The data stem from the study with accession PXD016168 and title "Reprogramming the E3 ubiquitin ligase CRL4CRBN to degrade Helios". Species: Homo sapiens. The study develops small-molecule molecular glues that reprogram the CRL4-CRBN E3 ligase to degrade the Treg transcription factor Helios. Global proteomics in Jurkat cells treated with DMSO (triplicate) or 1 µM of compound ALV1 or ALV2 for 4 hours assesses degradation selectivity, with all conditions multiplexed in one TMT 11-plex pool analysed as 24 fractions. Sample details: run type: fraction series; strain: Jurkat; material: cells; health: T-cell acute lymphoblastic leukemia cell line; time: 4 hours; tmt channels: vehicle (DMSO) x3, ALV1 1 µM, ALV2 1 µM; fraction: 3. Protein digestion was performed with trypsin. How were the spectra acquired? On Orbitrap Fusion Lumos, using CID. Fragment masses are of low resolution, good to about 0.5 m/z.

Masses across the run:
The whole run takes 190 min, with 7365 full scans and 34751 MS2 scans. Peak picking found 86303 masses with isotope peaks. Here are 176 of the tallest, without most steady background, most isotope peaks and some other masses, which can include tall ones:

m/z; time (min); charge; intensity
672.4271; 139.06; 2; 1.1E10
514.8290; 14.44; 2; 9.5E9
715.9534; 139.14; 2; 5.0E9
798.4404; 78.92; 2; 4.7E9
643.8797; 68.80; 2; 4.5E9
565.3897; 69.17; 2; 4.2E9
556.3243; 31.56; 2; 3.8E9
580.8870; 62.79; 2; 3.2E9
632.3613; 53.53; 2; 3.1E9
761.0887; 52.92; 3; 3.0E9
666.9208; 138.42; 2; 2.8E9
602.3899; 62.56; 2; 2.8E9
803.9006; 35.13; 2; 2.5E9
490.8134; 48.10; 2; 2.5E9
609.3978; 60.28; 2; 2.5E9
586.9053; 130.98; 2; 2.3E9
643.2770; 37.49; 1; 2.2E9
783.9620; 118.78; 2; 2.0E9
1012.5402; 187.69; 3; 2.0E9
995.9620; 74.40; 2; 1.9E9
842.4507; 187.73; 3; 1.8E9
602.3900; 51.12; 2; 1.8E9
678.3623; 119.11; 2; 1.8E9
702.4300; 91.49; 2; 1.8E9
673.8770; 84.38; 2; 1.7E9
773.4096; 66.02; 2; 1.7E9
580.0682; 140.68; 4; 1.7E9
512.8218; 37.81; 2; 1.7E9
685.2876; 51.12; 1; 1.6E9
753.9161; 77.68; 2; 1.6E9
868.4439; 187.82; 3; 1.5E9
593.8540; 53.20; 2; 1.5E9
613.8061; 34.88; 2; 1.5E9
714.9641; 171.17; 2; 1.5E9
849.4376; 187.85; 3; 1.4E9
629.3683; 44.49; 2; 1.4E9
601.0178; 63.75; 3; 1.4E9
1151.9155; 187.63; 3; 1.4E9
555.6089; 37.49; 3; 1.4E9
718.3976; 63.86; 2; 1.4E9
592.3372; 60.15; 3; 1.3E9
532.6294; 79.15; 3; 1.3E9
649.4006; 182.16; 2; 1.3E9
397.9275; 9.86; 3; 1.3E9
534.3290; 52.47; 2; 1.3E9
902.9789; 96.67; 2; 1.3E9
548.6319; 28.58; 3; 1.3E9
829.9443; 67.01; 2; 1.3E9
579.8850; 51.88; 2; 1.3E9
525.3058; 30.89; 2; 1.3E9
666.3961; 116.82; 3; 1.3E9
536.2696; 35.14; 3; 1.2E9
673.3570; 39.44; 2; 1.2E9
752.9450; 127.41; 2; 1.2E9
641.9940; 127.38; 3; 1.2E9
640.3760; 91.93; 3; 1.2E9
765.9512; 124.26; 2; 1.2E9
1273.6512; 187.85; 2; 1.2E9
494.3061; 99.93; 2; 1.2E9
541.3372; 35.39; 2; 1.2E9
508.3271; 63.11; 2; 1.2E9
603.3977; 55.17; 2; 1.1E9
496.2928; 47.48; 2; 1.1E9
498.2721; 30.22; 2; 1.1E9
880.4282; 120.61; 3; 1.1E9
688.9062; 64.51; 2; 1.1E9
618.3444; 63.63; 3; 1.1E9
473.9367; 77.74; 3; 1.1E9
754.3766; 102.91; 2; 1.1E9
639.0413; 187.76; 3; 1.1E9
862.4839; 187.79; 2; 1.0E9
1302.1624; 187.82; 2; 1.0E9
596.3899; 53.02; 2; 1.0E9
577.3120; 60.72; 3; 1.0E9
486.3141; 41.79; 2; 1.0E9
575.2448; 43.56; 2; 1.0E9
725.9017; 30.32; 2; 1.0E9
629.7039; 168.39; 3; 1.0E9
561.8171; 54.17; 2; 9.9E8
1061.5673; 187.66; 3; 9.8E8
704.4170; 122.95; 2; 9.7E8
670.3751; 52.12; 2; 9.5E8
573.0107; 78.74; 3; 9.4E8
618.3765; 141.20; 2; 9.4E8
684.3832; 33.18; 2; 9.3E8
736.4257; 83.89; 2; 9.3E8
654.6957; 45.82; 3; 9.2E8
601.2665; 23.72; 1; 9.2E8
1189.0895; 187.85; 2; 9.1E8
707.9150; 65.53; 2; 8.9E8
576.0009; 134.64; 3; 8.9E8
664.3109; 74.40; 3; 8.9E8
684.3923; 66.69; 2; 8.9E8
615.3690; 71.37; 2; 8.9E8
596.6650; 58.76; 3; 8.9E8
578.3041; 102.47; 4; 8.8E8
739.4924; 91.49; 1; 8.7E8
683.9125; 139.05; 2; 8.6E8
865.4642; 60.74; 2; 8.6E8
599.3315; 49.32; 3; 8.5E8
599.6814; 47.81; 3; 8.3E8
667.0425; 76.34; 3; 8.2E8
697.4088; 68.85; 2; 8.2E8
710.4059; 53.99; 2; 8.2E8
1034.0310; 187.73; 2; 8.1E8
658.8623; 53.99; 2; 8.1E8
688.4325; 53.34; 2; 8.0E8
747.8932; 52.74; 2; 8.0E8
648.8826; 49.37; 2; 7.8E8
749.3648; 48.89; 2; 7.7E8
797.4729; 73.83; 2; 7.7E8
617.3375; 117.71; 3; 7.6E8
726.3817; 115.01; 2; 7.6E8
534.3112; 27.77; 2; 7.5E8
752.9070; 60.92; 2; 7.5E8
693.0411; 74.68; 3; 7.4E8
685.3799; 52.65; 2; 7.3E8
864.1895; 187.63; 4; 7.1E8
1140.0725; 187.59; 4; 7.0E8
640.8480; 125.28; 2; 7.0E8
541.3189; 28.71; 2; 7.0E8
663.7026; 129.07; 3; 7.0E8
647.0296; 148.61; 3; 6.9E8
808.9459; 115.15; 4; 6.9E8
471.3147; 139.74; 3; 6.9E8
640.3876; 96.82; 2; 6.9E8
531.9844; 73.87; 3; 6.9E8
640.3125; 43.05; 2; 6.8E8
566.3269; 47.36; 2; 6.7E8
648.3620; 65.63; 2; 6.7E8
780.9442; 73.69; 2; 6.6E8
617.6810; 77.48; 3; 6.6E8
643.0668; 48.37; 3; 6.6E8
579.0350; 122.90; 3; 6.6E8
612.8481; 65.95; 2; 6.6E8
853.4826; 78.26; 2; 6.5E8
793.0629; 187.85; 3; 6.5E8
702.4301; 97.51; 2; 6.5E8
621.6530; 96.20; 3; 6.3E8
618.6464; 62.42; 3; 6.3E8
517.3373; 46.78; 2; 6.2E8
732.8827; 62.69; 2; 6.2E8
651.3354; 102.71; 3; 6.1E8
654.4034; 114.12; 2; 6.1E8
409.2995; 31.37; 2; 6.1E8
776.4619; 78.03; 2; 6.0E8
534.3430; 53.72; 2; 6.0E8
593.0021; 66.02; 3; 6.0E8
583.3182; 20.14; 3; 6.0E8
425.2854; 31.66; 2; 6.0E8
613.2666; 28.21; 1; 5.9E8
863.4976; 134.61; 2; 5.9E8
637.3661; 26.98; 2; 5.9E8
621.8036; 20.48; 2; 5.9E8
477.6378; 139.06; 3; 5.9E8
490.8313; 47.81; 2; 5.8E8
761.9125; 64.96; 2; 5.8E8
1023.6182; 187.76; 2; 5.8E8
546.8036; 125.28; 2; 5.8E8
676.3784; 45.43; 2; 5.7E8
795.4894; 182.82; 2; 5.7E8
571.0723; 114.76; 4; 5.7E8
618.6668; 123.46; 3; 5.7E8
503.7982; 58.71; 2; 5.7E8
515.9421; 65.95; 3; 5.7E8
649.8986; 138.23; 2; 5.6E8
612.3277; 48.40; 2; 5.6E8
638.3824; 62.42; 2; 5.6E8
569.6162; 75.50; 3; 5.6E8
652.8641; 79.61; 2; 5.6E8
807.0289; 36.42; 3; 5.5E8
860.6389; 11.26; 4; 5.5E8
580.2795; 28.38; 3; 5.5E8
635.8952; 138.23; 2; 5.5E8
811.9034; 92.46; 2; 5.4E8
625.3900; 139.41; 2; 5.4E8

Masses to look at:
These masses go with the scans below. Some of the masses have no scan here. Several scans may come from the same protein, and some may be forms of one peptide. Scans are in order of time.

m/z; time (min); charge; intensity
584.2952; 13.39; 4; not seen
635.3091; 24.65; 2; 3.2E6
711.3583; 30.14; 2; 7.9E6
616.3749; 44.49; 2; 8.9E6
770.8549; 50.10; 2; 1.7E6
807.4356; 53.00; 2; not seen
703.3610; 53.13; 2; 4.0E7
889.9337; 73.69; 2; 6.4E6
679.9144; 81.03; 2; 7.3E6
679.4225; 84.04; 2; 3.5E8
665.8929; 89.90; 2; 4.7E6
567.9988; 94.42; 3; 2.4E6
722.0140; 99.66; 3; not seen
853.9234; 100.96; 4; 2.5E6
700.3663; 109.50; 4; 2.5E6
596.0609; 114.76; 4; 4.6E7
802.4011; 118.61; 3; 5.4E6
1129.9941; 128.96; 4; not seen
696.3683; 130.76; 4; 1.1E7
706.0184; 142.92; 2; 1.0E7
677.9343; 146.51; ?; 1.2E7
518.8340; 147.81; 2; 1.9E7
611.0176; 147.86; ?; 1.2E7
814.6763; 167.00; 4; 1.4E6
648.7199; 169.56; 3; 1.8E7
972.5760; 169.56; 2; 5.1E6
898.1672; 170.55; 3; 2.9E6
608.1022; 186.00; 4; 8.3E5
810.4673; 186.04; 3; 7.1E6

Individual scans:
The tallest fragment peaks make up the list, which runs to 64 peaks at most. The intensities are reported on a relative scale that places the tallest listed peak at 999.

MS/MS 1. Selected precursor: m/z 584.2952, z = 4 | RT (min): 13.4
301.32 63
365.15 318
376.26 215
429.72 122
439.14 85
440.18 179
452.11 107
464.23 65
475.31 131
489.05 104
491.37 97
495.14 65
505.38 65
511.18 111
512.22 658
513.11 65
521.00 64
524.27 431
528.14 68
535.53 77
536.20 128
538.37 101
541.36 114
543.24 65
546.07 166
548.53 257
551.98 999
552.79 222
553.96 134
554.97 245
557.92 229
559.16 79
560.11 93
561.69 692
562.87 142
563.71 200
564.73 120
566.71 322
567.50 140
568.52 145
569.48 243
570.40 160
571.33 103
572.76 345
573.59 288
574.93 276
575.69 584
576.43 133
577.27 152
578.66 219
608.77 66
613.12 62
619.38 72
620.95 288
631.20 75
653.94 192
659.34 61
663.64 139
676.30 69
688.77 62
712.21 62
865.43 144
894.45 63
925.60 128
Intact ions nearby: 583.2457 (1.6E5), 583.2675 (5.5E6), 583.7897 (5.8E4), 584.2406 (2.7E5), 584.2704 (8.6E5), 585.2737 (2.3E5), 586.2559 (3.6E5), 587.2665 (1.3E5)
Fragment ions: -
Interpretation: unassigned

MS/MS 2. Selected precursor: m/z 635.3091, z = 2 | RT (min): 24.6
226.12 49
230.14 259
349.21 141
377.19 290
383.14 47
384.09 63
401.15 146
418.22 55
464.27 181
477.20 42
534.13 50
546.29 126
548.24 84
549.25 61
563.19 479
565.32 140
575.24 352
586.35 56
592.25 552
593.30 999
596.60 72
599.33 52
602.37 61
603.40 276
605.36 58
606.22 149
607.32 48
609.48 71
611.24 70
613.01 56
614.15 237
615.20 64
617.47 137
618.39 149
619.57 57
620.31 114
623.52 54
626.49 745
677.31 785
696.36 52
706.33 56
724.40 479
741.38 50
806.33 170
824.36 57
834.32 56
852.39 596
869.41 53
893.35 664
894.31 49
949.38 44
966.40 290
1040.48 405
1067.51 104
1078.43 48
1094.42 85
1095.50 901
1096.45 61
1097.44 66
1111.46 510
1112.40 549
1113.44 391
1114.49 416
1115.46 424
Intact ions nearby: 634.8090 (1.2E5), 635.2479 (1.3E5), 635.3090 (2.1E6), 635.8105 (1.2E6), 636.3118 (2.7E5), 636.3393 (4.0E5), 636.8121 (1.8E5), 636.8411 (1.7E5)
Fragment ions:
* 593.30 = b3
* 1095.50 = b7
* 677.31 = y5
* 626.49 = p-18^2
* 893.35 = y7
* 852.39 = b5
* 724.40 = b4
* 575.24 = b3-18
* 377.19 = b1
* 966.40 = b6
* 464.27 = b2
* 806.33 = y6
* 401.15 = y3-17
* 349.21 = a1
* 565.32 = a3
* 546.29 = y4
* 1067.51 = a7
* 1096.45 = b7 13C
* 824.36 = a5
* 834.32 = b5-18
* 706.33 = b4-18
* 418.22 = y3
* 696.36 = a4
* 894.31 = y7 13C
* 1078.43 = b7-17
* 949.38 = b6-17
Interpretation: (tmt)-FSEMQNER - near certain
From: Poly(A) RNA polymerase, mitochondrial (MTPAP, Q9NVV4)

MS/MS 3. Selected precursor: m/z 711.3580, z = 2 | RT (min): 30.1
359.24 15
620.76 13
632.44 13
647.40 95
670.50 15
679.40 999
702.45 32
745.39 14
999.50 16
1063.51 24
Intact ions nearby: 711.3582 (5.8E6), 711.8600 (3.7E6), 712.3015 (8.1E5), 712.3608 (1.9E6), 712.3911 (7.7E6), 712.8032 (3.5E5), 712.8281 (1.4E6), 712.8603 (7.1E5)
Fragment ions:
* 702.45 = p-18^2
* 745.39 = b4
* 632.44 = b3
Interpretation: (tmt)-EC(cam)ILGM(ox)NPSR - very likely
From: Isoform AML-1G of Runt-related transcription factor 1 (RUNX1, Q01196-8)

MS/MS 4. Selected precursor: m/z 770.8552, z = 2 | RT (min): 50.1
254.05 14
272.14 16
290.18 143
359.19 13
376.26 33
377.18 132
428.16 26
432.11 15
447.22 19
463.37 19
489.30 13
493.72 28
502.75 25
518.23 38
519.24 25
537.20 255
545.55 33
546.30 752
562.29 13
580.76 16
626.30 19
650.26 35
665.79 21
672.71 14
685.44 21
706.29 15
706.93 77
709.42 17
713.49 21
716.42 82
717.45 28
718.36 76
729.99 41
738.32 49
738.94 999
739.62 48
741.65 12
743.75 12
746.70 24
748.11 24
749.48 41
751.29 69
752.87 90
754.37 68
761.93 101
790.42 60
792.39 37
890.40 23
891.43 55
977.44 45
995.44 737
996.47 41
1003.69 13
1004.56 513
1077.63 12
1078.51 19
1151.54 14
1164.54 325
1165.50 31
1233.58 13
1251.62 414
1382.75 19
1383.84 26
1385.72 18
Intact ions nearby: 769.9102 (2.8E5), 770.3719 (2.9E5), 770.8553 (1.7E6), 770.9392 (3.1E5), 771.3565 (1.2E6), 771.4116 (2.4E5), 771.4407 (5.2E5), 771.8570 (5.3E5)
Fragment ions:
* 546.30 = b3
* 995.44 = y9
* 1004.56 = b7
* 1251.62 = b9
* 1164.54 = b8
* 537.20 = y5
* 290.18 = y3
* 377.18 = y4
* 761.93 = p-18^2
* 751.29 = y7
* 790.42 = b5
* 891.43 = b6
* 977.44 = y9-18
* 996.47 = y9 13C
* 518.23 = a3
* 650.26 = y6
* 1165.50 = b8 13C
* 447.22 = b2
* 1233.58 = b9-18
Interpretation: (tmt)-C(cam)GVPM(ox)TLC(cam)SPSS - near certain
From: Tripartite motif-containing protein 5 (TRIM5, Q9C035)

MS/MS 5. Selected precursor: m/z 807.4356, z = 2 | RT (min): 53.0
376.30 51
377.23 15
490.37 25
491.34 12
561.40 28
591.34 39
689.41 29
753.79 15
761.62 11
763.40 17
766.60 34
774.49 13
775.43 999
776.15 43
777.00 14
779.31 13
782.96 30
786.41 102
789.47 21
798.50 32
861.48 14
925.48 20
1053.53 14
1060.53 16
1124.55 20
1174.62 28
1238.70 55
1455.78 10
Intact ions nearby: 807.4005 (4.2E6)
Fragment ions:
* 1238.70 = b9
* 376.30 = y1
* 798.50 = p-18^2
* 689.41 = b4
* 561.40 = b3
* 490.37 = b2
* 491.34 = y2
Interpretation: (tmt)-FLAQGTM(ox)EDK(tmt) - very likely
From: Transcriptional regulator ATRX (ATRX, P46100)

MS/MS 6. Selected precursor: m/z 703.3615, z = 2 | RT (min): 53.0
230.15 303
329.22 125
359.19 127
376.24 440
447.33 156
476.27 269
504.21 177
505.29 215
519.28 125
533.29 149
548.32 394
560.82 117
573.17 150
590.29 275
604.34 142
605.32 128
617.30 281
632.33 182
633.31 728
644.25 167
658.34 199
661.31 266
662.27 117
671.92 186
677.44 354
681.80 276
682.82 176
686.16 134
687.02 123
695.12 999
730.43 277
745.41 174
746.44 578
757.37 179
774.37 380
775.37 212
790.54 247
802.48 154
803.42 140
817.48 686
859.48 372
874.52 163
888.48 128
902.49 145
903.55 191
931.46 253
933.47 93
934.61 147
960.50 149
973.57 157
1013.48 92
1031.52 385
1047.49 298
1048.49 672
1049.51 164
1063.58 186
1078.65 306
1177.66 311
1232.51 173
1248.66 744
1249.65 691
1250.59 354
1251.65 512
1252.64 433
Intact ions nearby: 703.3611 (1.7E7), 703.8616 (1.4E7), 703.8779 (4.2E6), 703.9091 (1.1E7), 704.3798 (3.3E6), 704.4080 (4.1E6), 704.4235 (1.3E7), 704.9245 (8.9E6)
Fragment ions:
* 774.37 = y7
* 1047.49 = y9 or b7
* 661.31 = y6
* 775.37 = y7 13C
* 632.33 = b3
* 757.37 = y7-17
* 745.41 = b4
* 644.25 = y6-17
* 802.48 = b5
* 604.34 = y5 or a3
* 359.19 = y3 or b1
* 519.28 = b2
* 662.27 = y6 13C
* 933.47 = b6
Interpretation: (tmt)-EC(cam)ILGMNPSR - very likely
From: Isoform AML-1G of Runt-related transcription factor 1 (RUNX1, Q01196-8)

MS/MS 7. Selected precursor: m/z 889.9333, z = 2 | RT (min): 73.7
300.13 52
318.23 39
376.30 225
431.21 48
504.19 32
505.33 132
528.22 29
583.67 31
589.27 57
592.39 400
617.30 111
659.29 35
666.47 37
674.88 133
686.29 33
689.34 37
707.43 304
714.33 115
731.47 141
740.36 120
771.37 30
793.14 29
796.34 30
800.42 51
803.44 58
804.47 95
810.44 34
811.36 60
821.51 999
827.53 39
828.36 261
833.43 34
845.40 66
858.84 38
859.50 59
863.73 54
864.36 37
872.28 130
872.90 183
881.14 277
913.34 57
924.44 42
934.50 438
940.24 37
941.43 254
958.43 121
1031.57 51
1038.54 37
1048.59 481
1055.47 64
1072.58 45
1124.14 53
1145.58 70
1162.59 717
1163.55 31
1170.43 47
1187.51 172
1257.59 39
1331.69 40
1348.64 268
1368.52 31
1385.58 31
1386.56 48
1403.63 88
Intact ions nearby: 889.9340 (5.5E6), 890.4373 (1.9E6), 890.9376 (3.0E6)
Fragment ions:
* 821.51 = y5
* 1162.59 = y8
* 1048.59 = y7
* 934.50 = y6
* 592.39 = y3
* 707.43 = y4
* 881.14 = p-18^2
* 1348.64 = y9
* 828.36 = b7-17
* 941.43 = b8-17
* 376.30 = y1
* 1187.51 = b10
* 731.47 = b6 or y10-18^2
* 674.88 = y9^2
* 505.33 = y2
* 958.43 = b8
* 740.36 = y10^2
* 714.33 = b6-17
* 617.30 = b5
* 804.47 = y5-17
* 1403.63 = b12
* 1145.58 = y8-17
* 845.40 = b7
* 1055.47 = b9-17
* 803.44 = y5-18
* 589.27 = a5
* 300.13 = b3
* 1031.57 = y7-17
* 1386.56 = b12-17
* 431.21 = b4
* 1170.43 = b10-17
* 1072.58 = b9
* 1331.69 = y9-17
* 827.53 = b7-18
* 1257.59 = b11-17
* 689.34 = y4-18
* 833.43 = y12^2
* 1163.55 = y8 13C
* 1385.58 = b12-18
Interpretation: LGEMWNNLNDSEK(tmt) - near certain
From: High mobility group protein B3 (HMGB3, O15347)

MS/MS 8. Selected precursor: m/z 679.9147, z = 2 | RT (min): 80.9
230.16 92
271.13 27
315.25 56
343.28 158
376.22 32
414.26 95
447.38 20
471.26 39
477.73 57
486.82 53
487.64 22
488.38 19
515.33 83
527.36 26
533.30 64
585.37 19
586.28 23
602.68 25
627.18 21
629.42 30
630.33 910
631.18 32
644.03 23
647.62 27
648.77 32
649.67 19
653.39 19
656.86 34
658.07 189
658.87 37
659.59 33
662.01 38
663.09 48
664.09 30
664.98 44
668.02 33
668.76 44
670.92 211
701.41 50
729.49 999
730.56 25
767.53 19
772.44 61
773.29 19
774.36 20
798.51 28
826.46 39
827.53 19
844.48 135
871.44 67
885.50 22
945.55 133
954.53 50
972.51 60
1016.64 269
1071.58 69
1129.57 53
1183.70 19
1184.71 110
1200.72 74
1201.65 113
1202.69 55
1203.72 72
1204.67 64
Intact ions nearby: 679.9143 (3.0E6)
Fragment ions:
* 729.49 = y7
* 630.33 = b4
* 1016.64 = y10
* 670.92 = p-18^2
* 343.28 = b1
* 844.48 = y8
* 945.55 = y9
* 1184.71 = b10
* 414.26 = b2
* 515.33 = b3
* 1071.58 = b9
* 871.44 = b7
* 772.44 = b6
* 972.51 = b8
* 315.25 = a1
* 954.53 = b8-18
* 701.41 = b5
* 471.26 = y4-17
* 826.46 = y8-18
* 631.18 = b4 13C
* 271.13 = y2-17
* 730.56 = y7 13C
* 773.29 = b6 13C
* 488.38 = y4
Interpretation: (tmt)-LATN(deam)AAVTVLR - near certain
From: T-complex protein 1 subunit theta (CCT8, P50990)

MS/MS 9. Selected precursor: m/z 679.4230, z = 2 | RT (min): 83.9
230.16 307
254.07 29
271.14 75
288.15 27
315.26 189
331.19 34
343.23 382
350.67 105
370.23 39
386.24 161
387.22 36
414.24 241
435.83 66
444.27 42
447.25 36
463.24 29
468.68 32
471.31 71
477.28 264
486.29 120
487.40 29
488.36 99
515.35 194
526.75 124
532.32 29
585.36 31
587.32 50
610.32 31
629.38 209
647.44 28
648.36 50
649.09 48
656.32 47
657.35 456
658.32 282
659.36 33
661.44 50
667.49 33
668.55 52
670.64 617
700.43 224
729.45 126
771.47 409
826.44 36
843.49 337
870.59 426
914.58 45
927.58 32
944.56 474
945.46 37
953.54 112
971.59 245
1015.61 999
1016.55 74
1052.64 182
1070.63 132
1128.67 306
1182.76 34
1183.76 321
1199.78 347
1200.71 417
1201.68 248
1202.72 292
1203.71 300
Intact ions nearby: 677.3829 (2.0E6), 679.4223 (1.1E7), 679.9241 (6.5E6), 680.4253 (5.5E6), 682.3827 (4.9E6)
Against scan 8, this peptide measures about 0.98 Da lighter. The peaks in common include that scan's b1, b2, b3, y4 and y7.
Fragment ions:
* 1015.61 = y10
* 670.64 = p-18^2
* 944.56 = y9
* 870.59 = b7
* 771.47 = b6
* 343.23 = b1
* 843.49 = y8
* 1183.76 = b10
* 971.59 = b8
* 414.24 = b2
* 700.43 = b5
* 629.38 = b4
* 515.35 = b3
* 315.26 = a1
* 1052.64 = b9-18
* 386.24 = a2
* 1070.63 = b9
* 729.45 = y7
* 953.54 = b8-18
* 488.36 = y4
* 271.14 = y2-17
* 1016.55 = y10 13C
* 471.31 = y4-17
* 587.32 = y5
* 370.23 = y3-17
* 945.46 = y9 13C
* 826.44 = y8-17
* 927.58 = y9-17
* 288.15 = y2
Interpretation: (tmt)-LATNAAVTVLR - near certain
From: T-complex protein 1 subunit theta (CCT8, P50990)

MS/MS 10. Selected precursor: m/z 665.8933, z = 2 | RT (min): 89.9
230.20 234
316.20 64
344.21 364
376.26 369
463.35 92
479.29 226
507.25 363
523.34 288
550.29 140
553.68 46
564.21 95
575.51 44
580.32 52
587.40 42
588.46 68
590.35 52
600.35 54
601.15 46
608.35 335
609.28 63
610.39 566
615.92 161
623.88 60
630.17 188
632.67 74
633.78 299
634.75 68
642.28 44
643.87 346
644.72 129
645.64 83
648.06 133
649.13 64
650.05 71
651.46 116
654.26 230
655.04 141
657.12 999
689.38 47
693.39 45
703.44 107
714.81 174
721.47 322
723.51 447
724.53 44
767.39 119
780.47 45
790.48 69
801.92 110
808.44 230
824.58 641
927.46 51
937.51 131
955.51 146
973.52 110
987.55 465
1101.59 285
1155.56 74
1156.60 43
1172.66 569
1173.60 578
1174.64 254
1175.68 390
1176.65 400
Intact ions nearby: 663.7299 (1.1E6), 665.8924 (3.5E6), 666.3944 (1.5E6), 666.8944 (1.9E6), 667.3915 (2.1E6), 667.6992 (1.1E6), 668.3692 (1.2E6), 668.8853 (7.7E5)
Fragment ions:
* 657.12 = p-18^2
* 824.58 = y5
* 610.39 = y3
* 987.55 = y6
* 723.51 = y4
* 376.26 = y1
* 344.21 = b1
* 507.25 = b2
* 608.35 = b3
* 721.47 = b4
* 523.34 = y2
* 808.44 = b5
* 479.29 = a2
* 955.51 = b6
* 937.51 = b6-18
* 703.44 = b4-18
* 790.48 = b5-18
* 316.20 = a1
* 609.28 = b3 13C
* 580.32 = a3
* 590.35 = b3-18
* 927.46 = a6
* 780.47 = a5
* 693.39 = a4
* 724.53 = y4 13C
Interpretation: (tmt)-NYTLSFK(tmt) - near certain
From: UPF0711 protein C18orf21 (C18orf21, Q32NC0)

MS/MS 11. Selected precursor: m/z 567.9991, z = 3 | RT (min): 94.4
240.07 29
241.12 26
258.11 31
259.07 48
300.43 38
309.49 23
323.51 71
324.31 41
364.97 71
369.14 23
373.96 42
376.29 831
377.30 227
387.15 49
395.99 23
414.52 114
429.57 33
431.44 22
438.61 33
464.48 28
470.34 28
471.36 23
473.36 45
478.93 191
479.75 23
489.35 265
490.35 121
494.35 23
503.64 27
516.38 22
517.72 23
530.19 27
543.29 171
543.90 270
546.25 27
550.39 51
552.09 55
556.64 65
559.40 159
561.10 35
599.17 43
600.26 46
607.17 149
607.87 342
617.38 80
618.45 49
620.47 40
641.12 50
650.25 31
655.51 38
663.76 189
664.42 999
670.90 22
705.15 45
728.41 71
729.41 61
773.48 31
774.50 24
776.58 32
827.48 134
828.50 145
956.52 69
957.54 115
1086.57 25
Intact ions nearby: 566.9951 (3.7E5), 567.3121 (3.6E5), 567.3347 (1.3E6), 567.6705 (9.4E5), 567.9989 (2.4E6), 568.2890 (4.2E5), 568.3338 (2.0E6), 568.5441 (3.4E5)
Fragment ions:
* 376.29 = y1
* 489.35 = y2
* 377.30 = y1 13C
* 478.93 = b6^2 or y6-18^2
* 663.76 = b9^2
* 543.29 = b7^2 or y7-18^2
* 607.17 = b8^2 or y8-18^2
* 827.48 = b5
* 957.54 = y6-17
* 414.52 = b5^2
* 617.38 = y3
* 956.52 = b6
Interpretation: (tmt)-LQQEVEEQLK(tmt) - near certain
From: HAUS augmin-like complex subunit 4 (HAUS4, Q9H6D7)

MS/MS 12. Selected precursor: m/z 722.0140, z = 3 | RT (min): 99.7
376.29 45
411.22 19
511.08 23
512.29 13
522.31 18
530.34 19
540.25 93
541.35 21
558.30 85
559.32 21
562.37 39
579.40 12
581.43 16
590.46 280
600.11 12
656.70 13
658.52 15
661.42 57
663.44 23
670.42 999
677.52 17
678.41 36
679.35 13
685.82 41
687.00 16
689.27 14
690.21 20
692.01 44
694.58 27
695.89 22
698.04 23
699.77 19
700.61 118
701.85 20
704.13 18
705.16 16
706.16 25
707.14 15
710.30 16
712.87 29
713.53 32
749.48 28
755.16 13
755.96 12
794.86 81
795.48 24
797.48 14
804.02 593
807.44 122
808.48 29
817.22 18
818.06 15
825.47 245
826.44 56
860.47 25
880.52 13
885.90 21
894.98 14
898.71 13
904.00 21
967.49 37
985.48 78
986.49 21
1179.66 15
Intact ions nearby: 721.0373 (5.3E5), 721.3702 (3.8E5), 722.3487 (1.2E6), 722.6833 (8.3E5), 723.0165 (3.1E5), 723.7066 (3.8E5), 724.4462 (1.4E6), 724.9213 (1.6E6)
Fragment ions:
* 670.42 = y9^2
* 804.02 = y12^2
* 590.46 = y8^2
* 825.47 = b8
* 807.44 = b8-18
* 540.25 = b5-18
* 558.30 = b5
* 794.86 = y12-18^2
* 985.48 = b9
* 661.42 = y9-18^2
* 826.44 = b8 13C
* 376.29 = y1
* 562.37 = y2
* 967.49 = b9-18
* 808.48 = b8-18 13C
* 860.47 = y13^2
* 663.44 = y3
* 541.35 = b5-18 13C
* 559.32 = b5 13C
* 885.90 = b16-18^2
* 904.00 = y14^2
* 986.49 = b9 13C
Interpretation: EVESLPAVC(cam)PSDGC(cam)TWK(tmt) - near certain
From: TNF receptor-associated factor 2 (TRAF2, Q12933)

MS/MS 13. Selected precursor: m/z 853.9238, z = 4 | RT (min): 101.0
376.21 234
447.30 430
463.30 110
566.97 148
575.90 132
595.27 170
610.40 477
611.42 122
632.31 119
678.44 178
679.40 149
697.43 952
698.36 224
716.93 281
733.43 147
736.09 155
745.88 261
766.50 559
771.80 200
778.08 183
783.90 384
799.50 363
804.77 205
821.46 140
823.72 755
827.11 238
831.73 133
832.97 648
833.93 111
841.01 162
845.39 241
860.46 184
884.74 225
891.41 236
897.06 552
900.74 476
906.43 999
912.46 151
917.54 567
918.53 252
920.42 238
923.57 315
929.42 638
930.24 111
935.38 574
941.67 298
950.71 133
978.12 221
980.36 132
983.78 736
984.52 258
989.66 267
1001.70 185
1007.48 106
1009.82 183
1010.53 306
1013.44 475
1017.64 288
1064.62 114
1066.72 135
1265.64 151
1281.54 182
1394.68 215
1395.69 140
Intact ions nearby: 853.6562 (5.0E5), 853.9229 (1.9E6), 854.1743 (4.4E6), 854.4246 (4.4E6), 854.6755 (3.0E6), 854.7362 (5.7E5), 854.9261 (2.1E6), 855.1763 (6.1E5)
Fragment ions:
* 906.43 = b22^3
* 697.43 = y4
* 823.72 = b12^2
* 832.97 = b20^3
* 935.38 = b23^3
* 917.54 = y6
* 766.50 = b11^2
* 610.40 = y3
* 900.74 = b14^2
* 1013.44 = b25^3
* 447.30 = y2
* 783.90 = b19^3
* 941.67 = y15^2
* 1017.64 = b16^2
* 716.93 = b17^3
* 989.66 = b24^3
* 745.88 = b18^3
* 918.53 = y6 13C
* 920.42 = b6
* 891.41 = b14-18^2
* 376.21 = y1
* 884.74 = y14^2
* 698.36 = y4 13C
* 1394.68 = b10
* 860.46 = y5
* 1281.54 = b9
* 595.27 = b3
* 1265.64 = y9
* 1395.69 = b10 13C
* 1066.72 = y17^2
* 611.42 = y3 13C
* 1064.62 = y7
Interpretation: (tmt)-TTYPIDETMIHNGPPHNSNFGYSYAK(tmt) - near certain
From: GDP-L-fucose synthase (GFUS, Q13630)

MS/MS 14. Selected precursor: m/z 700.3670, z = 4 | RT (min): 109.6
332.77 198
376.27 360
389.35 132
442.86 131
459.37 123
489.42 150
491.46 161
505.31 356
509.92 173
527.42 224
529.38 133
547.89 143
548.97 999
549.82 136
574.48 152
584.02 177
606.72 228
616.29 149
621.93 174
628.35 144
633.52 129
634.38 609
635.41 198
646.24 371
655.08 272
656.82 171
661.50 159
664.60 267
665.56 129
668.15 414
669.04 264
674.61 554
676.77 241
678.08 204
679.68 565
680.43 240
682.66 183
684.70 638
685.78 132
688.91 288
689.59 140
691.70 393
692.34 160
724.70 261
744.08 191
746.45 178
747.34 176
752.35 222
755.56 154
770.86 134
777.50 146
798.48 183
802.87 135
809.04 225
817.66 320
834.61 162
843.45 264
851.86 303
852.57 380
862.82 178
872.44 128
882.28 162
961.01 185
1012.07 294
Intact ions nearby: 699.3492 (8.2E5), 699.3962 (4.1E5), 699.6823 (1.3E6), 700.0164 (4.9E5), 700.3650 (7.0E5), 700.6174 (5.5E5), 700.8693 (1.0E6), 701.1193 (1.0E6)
Fragment ions:
* 548.97 = y7^2
* 376.27 = y1
* 817.66 = y11^2
* 851.86 = b13^2
* 664.60 = b4
* 527.42 = b3
* 332.77 = b4^2
* 744.08 = y10^2
* 961.01 = y14^2
* 656.82 = b10^2
* 882.28 = y12^2
* 755.56 = y4
* 489.42 = y2
* 777.50 = b5
* 389.35 = b5^2
* 665.56 = b4 13C
Interpretation: (tmt)-ILAHLTGTEFM(ox)QDPDEEHLK(tmt) - near certain
From: PDZ and LIM domain protein 7 (PDLIM7, Q9NR12)

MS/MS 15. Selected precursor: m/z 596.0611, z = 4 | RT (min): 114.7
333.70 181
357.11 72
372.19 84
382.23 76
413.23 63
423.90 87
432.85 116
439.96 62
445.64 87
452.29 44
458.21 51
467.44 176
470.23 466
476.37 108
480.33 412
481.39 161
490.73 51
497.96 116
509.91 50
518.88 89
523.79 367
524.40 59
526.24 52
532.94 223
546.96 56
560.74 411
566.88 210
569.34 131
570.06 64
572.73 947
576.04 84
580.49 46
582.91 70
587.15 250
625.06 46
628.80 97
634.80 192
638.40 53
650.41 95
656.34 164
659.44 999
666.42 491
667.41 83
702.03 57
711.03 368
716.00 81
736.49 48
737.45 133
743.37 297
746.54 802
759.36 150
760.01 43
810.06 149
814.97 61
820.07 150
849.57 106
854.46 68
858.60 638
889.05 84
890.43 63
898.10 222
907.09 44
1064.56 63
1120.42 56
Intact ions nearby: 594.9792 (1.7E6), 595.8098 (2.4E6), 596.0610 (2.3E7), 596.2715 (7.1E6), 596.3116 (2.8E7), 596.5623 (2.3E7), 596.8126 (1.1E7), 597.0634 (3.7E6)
Fragment ions:
* 659.44 = y13^2
* 572.73 = y17^3
* 746.54 = b12^2
* 858.60 = y17^2
* 666.42 = b3
* 470.23 = y4
* 480.33 = b2
* 711.03 = b11^2
* 743.37 = y7
* 532.94 = b7^2
* 898.10 = b15-18^2
* 634.80 = y18^3
* 333.70 = b3^2
* 656.34 = y6
* 481.39 = b2 13C
* 820.07 = b13^2
* 759.36 = y15^2
* 810.06 = y16^2
* 737.45 = b12-18^2
* 569.34 = y5
* 432.85 = b5^2
* 476.37 = b6^2
* 849.57 = y17-18^2
* 650.41 = y13-18^2
* 372.19 = y7^2
* 667.41 = b3 13C
* 716.00 = y14^2
* 382.23 = b4^2
* 854.46 = b14-18^2
* 413.23 = y3
* 1064.56 = b7
* 890.43 = y8
* 702.03 = b11-18^2
* 625.06 = b9^2
* 907.09 = b15^2
Interpretation: (tmt)-LHWPTSLPSGDAFSSVGTHR - near certain
From: Ceramide transfer protein (CERT1, Q9Y5P4)

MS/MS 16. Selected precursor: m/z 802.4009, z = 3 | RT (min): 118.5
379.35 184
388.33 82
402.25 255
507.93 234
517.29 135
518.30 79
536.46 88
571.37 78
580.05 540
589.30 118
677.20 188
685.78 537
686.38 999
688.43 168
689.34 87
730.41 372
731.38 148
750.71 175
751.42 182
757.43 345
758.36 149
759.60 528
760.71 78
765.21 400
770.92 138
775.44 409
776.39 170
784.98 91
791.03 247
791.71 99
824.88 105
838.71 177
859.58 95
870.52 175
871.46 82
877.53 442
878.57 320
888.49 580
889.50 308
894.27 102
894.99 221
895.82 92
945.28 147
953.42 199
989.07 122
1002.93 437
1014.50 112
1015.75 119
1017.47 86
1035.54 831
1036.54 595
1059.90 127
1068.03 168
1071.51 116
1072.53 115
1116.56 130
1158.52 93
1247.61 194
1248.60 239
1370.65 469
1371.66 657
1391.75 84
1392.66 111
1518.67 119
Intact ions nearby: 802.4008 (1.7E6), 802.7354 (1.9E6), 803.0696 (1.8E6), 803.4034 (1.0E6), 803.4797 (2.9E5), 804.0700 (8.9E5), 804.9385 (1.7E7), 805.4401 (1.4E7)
Fragment ions:
* 1035.54 = b7
* 1036.54 = b7 13C
* 888.49 = b6
* 580.05 = y10^2
* 685.78 = y12^2
* 759.60 = y13^2
* 1370.65 = y12
* 877.53 = y7
* 1002.93 = b16^2
* 775.44 = b5
* 765.21 = b12^2
* 730.41 = y6
* 757.43 = b5-18
* 878.57 = y7 13C
* 889.50 = b6 13C
* 402.25 = y3
* 507.93 = y8^2
* 1247.61 = b9
* 838.71 = b13^2
* 870.52 = b6-18
* 776.39 = b5 13C
* 688.43 = b4
* 731.38 = y6 13C
* 945.28 = b15^2
* 517.29 = y4
* 1059.90 = b17^2
* 989.07 = y17^2
* 589.30 = b3
* 1071.51 = y9
* 1014.50 = y8
* 859.58 = y15^2
* 1158.52 = y10
* 536.46 = y9^2
* 689.34 = b4 13C
* 1017.47 = b7-18
* 1391.75 = b11
* 388.33 = b5^2
Interpretation: (tmt)-QAC(cam)VSIFPDSGHFNVDNIR - near certain
From: T-complex protein 1 subunit theta (CCT8, P50990)

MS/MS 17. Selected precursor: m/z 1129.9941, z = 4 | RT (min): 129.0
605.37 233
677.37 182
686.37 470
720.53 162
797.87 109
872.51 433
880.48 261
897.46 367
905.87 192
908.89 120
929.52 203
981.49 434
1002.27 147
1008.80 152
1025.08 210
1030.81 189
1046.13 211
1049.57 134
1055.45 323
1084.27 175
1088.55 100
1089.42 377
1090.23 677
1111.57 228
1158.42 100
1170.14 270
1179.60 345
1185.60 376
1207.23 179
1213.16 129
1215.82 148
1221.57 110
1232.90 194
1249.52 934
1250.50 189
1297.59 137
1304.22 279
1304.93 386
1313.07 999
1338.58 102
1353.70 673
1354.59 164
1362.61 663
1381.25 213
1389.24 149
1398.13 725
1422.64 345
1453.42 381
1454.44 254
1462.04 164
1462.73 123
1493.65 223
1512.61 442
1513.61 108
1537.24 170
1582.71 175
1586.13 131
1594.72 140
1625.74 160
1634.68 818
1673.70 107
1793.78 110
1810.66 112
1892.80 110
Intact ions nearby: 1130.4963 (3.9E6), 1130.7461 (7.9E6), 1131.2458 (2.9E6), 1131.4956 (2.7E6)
Fragment ions:
* 1313.07 = y19^2
* 1249.52 = b9
* 1634.68 = y25^2
* 1398.13 = y21^2
* 1090.23 = y25^3
* 1353.70 = y10
* 1362.61 = y20^2
* 686.37 = b5
* 1512.61 = y23^2
* 981.49 = y6
* 872.51 = b6
* 1304.93 = b31^3
* 1089.42 = b8
* 1185.60 = y8
* 897.46 = b14^2
* 1179.60 = b28^3
* 1422.64 = b22^2
* 1055.45 = b24^3
* 1304.22 = y19-18^2
* 880.48 = y5
* 605.37 = y3
* 1111.57 = y7-17 or b26^3
* 1493.65 = b11
* 1381.25 = b33^3
* 929.52 = b7
* 1232.90 = y18^2
* 905.87 = y13^2
* 1250.50 = b9 13C
* 677.37 = y10^2
* 1582.71 = b24^2
* 1462.04 = y22^2
* 1354.59 = y10 13C
* 720.53 = y4
* 1625.74 = y25-18^2
* 1008.80 = y23^3
* 1389.24 = y21-18^2
* 1002.27 = b23^3
* 1594.72 = b12
* 1297.59 = b20^2
* 1586.13 = y24^2
* 908.89 = y20^3
* 1892.80 = b15
* 1793.78 = b14 or y13-17
* 1221.57 = a9
* 797.87 = b12^2
* 1673.70 = y12
* 1338.58 = b32^3
* 1088.55 = y16^2
Interpretation: (tmt)-LQSGAWGC(cam)C(cam)PFTQAVC(cam)C(cam)EDHIHC(cam)C(cam)PAGFTC(cam)DTQK(tmt) - near certain
From: Progranulin (GRN, P28799)

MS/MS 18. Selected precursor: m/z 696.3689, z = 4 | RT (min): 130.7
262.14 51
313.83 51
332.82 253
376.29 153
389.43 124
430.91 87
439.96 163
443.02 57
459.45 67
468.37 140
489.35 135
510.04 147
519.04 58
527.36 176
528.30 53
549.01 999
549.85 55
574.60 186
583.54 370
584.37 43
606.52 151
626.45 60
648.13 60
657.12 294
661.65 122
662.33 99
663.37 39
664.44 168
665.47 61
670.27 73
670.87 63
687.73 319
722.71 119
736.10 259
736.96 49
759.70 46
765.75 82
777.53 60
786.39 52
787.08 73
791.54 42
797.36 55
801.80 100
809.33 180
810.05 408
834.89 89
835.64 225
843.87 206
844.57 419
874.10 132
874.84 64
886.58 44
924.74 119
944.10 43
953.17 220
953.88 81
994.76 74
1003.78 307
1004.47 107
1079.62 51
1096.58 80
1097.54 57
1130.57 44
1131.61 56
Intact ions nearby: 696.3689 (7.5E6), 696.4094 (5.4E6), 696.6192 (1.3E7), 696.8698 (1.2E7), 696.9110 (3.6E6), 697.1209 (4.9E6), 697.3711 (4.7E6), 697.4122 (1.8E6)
Compared with scan 14, the neutral mass is about 15.99 Da lighter. The peaks in common include scan 14's b4, b4^2, b5, b5^2, b10^2, y1, y2 and y7^2. Moved by the same mass, divided by the ion's charge: scan 14's b13^2 to 843.87, y10^2 to 736.10, y11^2 to 809.33, y12^2 to 874.10, y14^2 to 953.17.
Fragment ions:
* 549.01 = y7^2
* 583.54 = b9^2
* 1003.78 = y15^2
* 657.12 = b10^2
* 736.10 = y10^2
* 332.82 = b4^2
* 953.17 = y14^2
* 843.87 = b13^2
* 809.33 = y11^2
* 527.36 = b3
* 664.44 = b4
* 439.96 = b6^2
* 376.29 = y1
* 606.52 = y8^2
* 468.37 = b7^2
* 489.35 = y2
* 874.10 = y12^2
* 389.43 = b5^2
* 722.71 = b11^2
* 924.74 = y13^2
* 834.89 = b13-18^2
* 765.75 = b18^3
* 1096.58 = y7
* 665.47 = b4 13C
* 777.53 = b5
* 626.45 = y3
* 519.04 = b8^2
* 1097.54 = y7 13C
* 528.30 = b3 13C
* 786.39 = b12^2
* 313.83 = y3^2
Interpretation: (tmt)-ILAHLTGTEFMQDPDEEHLK(tmt) - near certain
From: PDZ and LIM domain protein 7 (PDLIM7, Q9NR12)

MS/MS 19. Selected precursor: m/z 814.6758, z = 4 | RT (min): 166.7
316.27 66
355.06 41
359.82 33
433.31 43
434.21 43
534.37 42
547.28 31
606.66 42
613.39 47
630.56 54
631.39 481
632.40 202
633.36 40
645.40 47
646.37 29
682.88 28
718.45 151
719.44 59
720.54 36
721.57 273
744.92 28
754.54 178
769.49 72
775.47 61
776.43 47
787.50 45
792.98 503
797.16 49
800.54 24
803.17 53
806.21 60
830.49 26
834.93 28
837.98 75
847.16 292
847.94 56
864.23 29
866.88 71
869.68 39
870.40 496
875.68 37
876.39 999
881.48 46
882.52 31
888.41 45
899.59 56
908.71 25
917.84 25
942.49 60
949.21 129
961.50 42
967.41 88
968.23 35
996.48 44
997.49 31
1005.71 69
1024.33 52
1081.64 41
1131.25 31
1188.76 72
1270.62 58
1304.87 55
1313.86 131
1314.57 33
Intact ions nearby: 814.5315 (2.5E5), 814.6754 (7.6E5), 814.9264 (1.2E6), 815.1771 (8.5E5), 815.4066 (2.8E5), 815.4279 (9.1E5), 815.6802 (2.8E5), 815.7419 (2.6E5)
Fragment ions:
* 876.39 = y22^3
* 631.39 = y4
* 847.16 = b21^3
* 632.40 = y4 13C
* 754.54 = b19^3
* 718.45 = y5
* 1313.86 = y22^2
* 967.41 = b16^2
* 719.44 = y5 13C
* 630.56 = b4
* 881.48 = y6
* 996.48 = y7
* 433.31 = y2
* 534.37 = y3
* 997.49 = y7 13C
* 882.52 = y6 13C
Interpretation: (tmt)-ALDTPVMVHMDHVSAVLDVDYSPTGK(tmt) - very likely
From: DDB1- and CUL4-associated factor 13 (DCAF13, Q9NV06)

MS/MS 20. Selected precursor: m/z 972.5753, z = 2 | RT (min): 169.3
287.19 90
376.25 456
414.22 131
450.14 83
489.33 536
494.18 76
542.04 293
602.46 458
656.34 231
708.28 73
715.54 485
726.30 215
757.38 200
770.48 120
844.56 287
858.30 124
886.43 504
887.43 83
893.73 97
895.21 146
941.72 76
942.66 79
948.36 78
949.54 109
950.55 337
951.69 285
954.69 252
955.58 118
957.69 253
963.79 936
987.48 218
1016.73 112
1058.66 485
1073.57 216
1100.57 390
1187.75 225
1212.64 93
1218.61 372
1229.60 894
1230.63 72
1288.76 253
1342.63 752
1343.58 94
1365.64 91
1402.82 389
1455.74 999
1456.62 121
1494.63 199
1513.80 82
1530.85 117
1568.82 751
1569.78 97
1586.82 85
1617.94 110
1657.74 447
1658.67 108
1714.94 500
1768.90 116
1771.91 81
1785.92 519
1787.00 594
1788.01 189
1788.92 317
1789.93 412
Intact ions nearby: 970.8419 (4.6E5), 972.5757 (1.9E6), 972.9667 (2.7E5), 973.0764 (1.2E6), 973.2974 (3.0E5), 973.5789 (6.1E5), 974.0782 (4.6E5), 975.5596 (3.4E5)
Fragment ions:
* 1455.74 = b11
* 963.79 = p-18^2
* 1229.60 = b9
* 1342.63 = b10
* 1568.82 = b12
* 489.33 = y2
* 886.43 = b6
* 715.54 = y4
* 1058.66 = y7
* 602.46 = y3
* 376.25 = y1
* 1100.57 = b8
* 1402.82 = y10
* 844.56 = y5
* 1288.76 = y9
* 957.69 = y6
* 656.34 = b4
* 1187.75 = y8
* 987.48 = b7
* 757.38 = b5
* 414.22 = b2
* 1456.62 = b11 13C
* 1530.85 = y11
* 1617.94 = y12
* 1569.78 = b12 13C
* 1343.58 = b10 13C
* 1212.64 = b9-17
* 887.43 = b6 13C
* 1513.80 = y11-17
* 494.18 = b7^2
* 1230.63 = b9 13C
Interpretation: (tmt)-PSQNTETLELLLK(tmt) - near certain
From: Poly(A) RNA polymerase, mitochondrial (MTPAP, Q9NVV4)

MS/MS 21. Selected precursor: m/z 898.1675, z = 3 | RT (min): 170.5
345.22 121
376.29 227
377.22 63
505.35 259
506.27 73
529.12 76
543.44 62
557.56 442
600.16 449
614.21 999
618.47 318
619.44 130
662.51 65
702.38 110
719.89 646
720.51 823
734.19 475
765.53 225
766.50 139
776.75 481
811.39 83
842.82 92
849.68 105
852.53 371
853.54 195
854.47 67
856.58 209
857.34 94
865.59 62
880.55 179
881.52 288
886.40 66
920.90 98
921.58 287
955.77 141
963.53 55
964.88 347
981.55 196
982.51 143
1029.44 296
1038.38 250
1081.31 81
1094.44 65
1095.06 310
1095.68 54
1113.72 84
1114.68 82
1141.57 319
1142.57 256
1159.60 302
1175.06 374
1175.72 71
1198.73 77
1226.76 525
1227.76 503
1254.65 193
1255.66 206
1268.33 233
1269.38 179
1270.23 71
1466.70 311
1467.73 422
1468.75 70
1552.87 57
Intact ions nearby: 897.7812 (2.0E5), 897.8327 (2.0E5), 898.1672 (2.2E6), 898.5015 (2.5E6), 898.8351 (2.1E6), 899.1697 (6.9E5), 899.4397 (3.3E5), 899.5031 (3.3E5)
Fragment ions:
* 614.21 = b8^2
* 719.89 = b10^2
* 1226.76 = b8
* 1227.76 = b8 13C
* 776.75 = b11^2
* 734.19 = y10^2
* 557.56 = b7^2
* 1175.06 = y17^2
* 852.53 = y5
* 964.88 = b14^2
* 1141.57 = y7
* 618.47 = y3
* 1466.70 = y10
* 1095.06 = b16^2
* 1159.60 = b17^2
* 505.35 = y2
* 1142.57 = y7 13C
* 1038.38 = b15^2
* 376.29 = y1
* 765.53 = y4
* 856.58 = b12^2
* 981.55 = y6
* 853.54 = y5 13C
* 1254.65 = y8
* 982.51 = y6 13C
* 955.77 = b14-18^2
* 766.50 = y4 13C
* 619.44 = y3 13C
* 345.22 = b1
* 702.38 = b2
* 920.90 = b13^2
* 1113.72 = b7
* 1198.73 = a8
* 529.12 = b6^2
* 506.27 = y2 13C
* 662.51 = b9^2
* 377.22 = y1 13C
* 963.53 = y6-18
Interpretation: (tmt)-DK(tmt)PLSGGLPDIC(cam)ESFLEK(tmt) - near certain
From: tRNA (carboxymethyluridine(34)-5-O)-methyltransferase ALKBH8 (ALKBH8, Q96BT7)

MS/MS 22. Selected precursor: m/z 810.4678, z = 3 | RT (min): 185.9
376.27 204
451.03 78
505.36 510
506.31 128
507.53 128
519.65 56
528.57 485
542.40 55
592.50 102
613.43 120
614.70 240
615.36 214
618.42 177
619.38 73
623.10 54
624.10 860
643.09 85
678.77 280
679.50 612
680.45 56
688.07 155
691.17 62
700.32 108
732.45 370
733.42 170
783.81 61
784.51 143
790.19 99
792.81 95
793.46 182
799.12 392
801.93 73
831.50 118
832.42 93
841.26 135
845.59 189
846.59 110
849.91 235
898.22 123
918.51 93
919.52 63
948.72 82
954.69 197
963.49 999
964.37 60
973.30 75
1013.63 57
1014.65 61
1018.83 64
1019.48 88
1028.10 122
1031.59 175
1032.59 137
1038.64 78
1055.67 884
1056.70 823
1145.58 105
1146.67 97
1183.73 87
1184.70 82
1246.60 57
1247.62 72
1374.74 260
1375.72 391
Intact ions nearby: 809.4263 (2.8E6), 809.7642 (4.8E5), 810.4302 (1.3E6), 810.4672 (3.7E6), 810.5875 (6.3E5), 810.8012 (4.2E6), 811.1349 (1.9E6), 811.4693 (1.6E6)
Fragment ions:
* 963.49 = b16^2
* 1055.67 = y7
* 624.10 = b10^2
* 505.36 = y2
* 528.57 = y7^2
* 732.45 = y4
* 1374.74 = b11
* 849.91 = b14^2
* 376.27 = y1
* 845.59 = y5
* 618.42 = y3
* 1031.59 = b8
* 733.42 = y4 13C
* 688.07 = b11^2
* 1032.59 = b8 13C
* 506.31 = y2 13C
* 613.43 = b4
* 831.50 = b6
* 846.59 = y5 13C
* 700.32 = b5 or y10^2
* 1145.58 = b9
* 592.50 = y8^2
* 792.81 = b13^2
* 918.51 = b7
* 1183.73 = y8
* 643.09 = y9^2
* 1038.64 = y7-17
* 619.38 = y3 13C
* 919.52 = b7 13C
* 1014.65 = b8-17
* 1246.60 = b10
* 1013.63 = b8-18
* 542.40 = b3
Interpretation: (tmt)-QALASMSLNTQPILNLEK(tmt) - near certain
From: MAP kinase-activating death domain protein (MADD, Q8WXG6)

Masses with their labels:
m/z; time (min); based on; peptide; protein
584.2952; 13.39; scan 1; not assigned; -
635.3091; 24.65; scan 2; (tmt)-FSEMQNER; MTPAP
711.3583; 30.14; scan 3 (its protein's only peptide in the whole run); (tmt)-EC(cam)ILGM(ox)NPSR; RUNX1 (rests on one peptide)
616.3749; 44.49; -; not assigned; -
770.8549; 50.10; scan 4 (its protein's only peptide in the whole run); (tmt)-C(cam)GVPM(ox)TLC(cam)SPSS; TRIM5 (rests on one peptide)
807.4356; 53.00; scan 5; (tmt)-FLAQGTM(ox)EDK(tmt); ATRX
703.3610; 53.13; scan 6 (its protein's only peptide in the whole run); (tmt)-EC(cam)ILGMNPSR; RUNX1 (rests on one peptide)
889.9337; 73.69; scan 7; LGEMWNNLNDSEK(tmt); HMGB3
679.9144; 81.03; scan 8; (tmt)-LATN(deam)AAVTVLR; CCT8
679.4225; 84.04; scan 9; (tmt)-LATNAAVTVLR; CCT8
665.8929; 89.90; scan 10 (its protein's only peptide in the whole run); (tmt)-NYTLSFK(tmt); C18orf21 (rests on one peptide)
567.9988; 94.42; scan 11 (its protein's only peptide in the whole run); (tmt)-LQQEVEEQLK(tmt); HAUS4 (rests on one peptide)
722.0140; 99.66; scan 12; EVESLPAVC(cam)PSDGC(cam)TWK(tmt); TRAF2
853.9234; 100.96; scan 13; (tmt)-TTYPIDETMIHNGPPHNSNFGYSYAK(tmt); GFUS
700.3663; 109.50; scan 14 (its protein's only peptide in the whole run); (tmt)-ILAHLTGTEFM(ox)QDPDEEHLK(tmt); PDLIM7 (rests on one peptide)
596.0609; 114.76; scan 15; (tmt)-LHWPTSLPSGDAFSSVGTHR; CERT1
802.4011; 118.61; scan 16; (tmt)-QAC(cam)VSIFPDSGHFNVDNIR; CCT8
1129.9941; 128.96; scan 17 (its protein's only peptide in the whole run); (tmt)-LQSGAWGC(cam)C(cam)PFTQAVC(cam)C(cam)EDHIHC(cam)C(cam)PAGFTC(cam)DTQK(tmt); GRN (rests on one peptide)
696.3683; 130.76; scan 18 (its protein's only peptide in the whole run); (tmt)-ILAHLTGTEFMQDPDEEHLK(tmt); PDLIM7 (rests on one peptide)
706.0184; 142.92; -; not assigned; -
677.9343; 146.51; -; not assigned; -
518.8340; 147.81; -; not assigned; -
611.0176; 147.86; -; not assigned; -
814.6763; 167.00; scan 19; (tmt)-ALDTPVMVHMDHVSAVLDVDYSPTGK(tmt); DCAF13
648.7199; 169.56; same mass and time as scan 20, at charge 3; (tmt)-PSQNTETLELLLK(tmt); MTPAP
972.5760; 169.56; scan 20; (tmt)-PSQNTETLELLLK(tmt); MTPAP
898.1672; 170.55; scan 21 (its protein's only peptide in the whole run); (tmt)-DK(tmt)PLSGGLPDIC(cam)ESFLEK(tmt); ALKBH8 (rests on one peptide)
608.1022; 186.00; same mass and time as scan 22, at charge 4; (tmt)-QALASMSLNTQPILNLEK(tmt); MADD
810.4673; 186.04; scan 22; (tmt)-QALASMSLNTQPILNLEK(tmt); MADD

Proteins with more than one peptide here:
- Scans 2 and 20: 2 peptides of Poly(A) RNA polymerase, mitochondrial (MTPAP, Q9NVV4). These scans cover residues 63-70 and 430-442 of its 582 residues.
- Scans 8, 9 and 16: 2 peptides of T-complex protein 1 subunit theta (CCT8, P50990). These scans cover residues 185-203 and 510-520 of its 548 residues.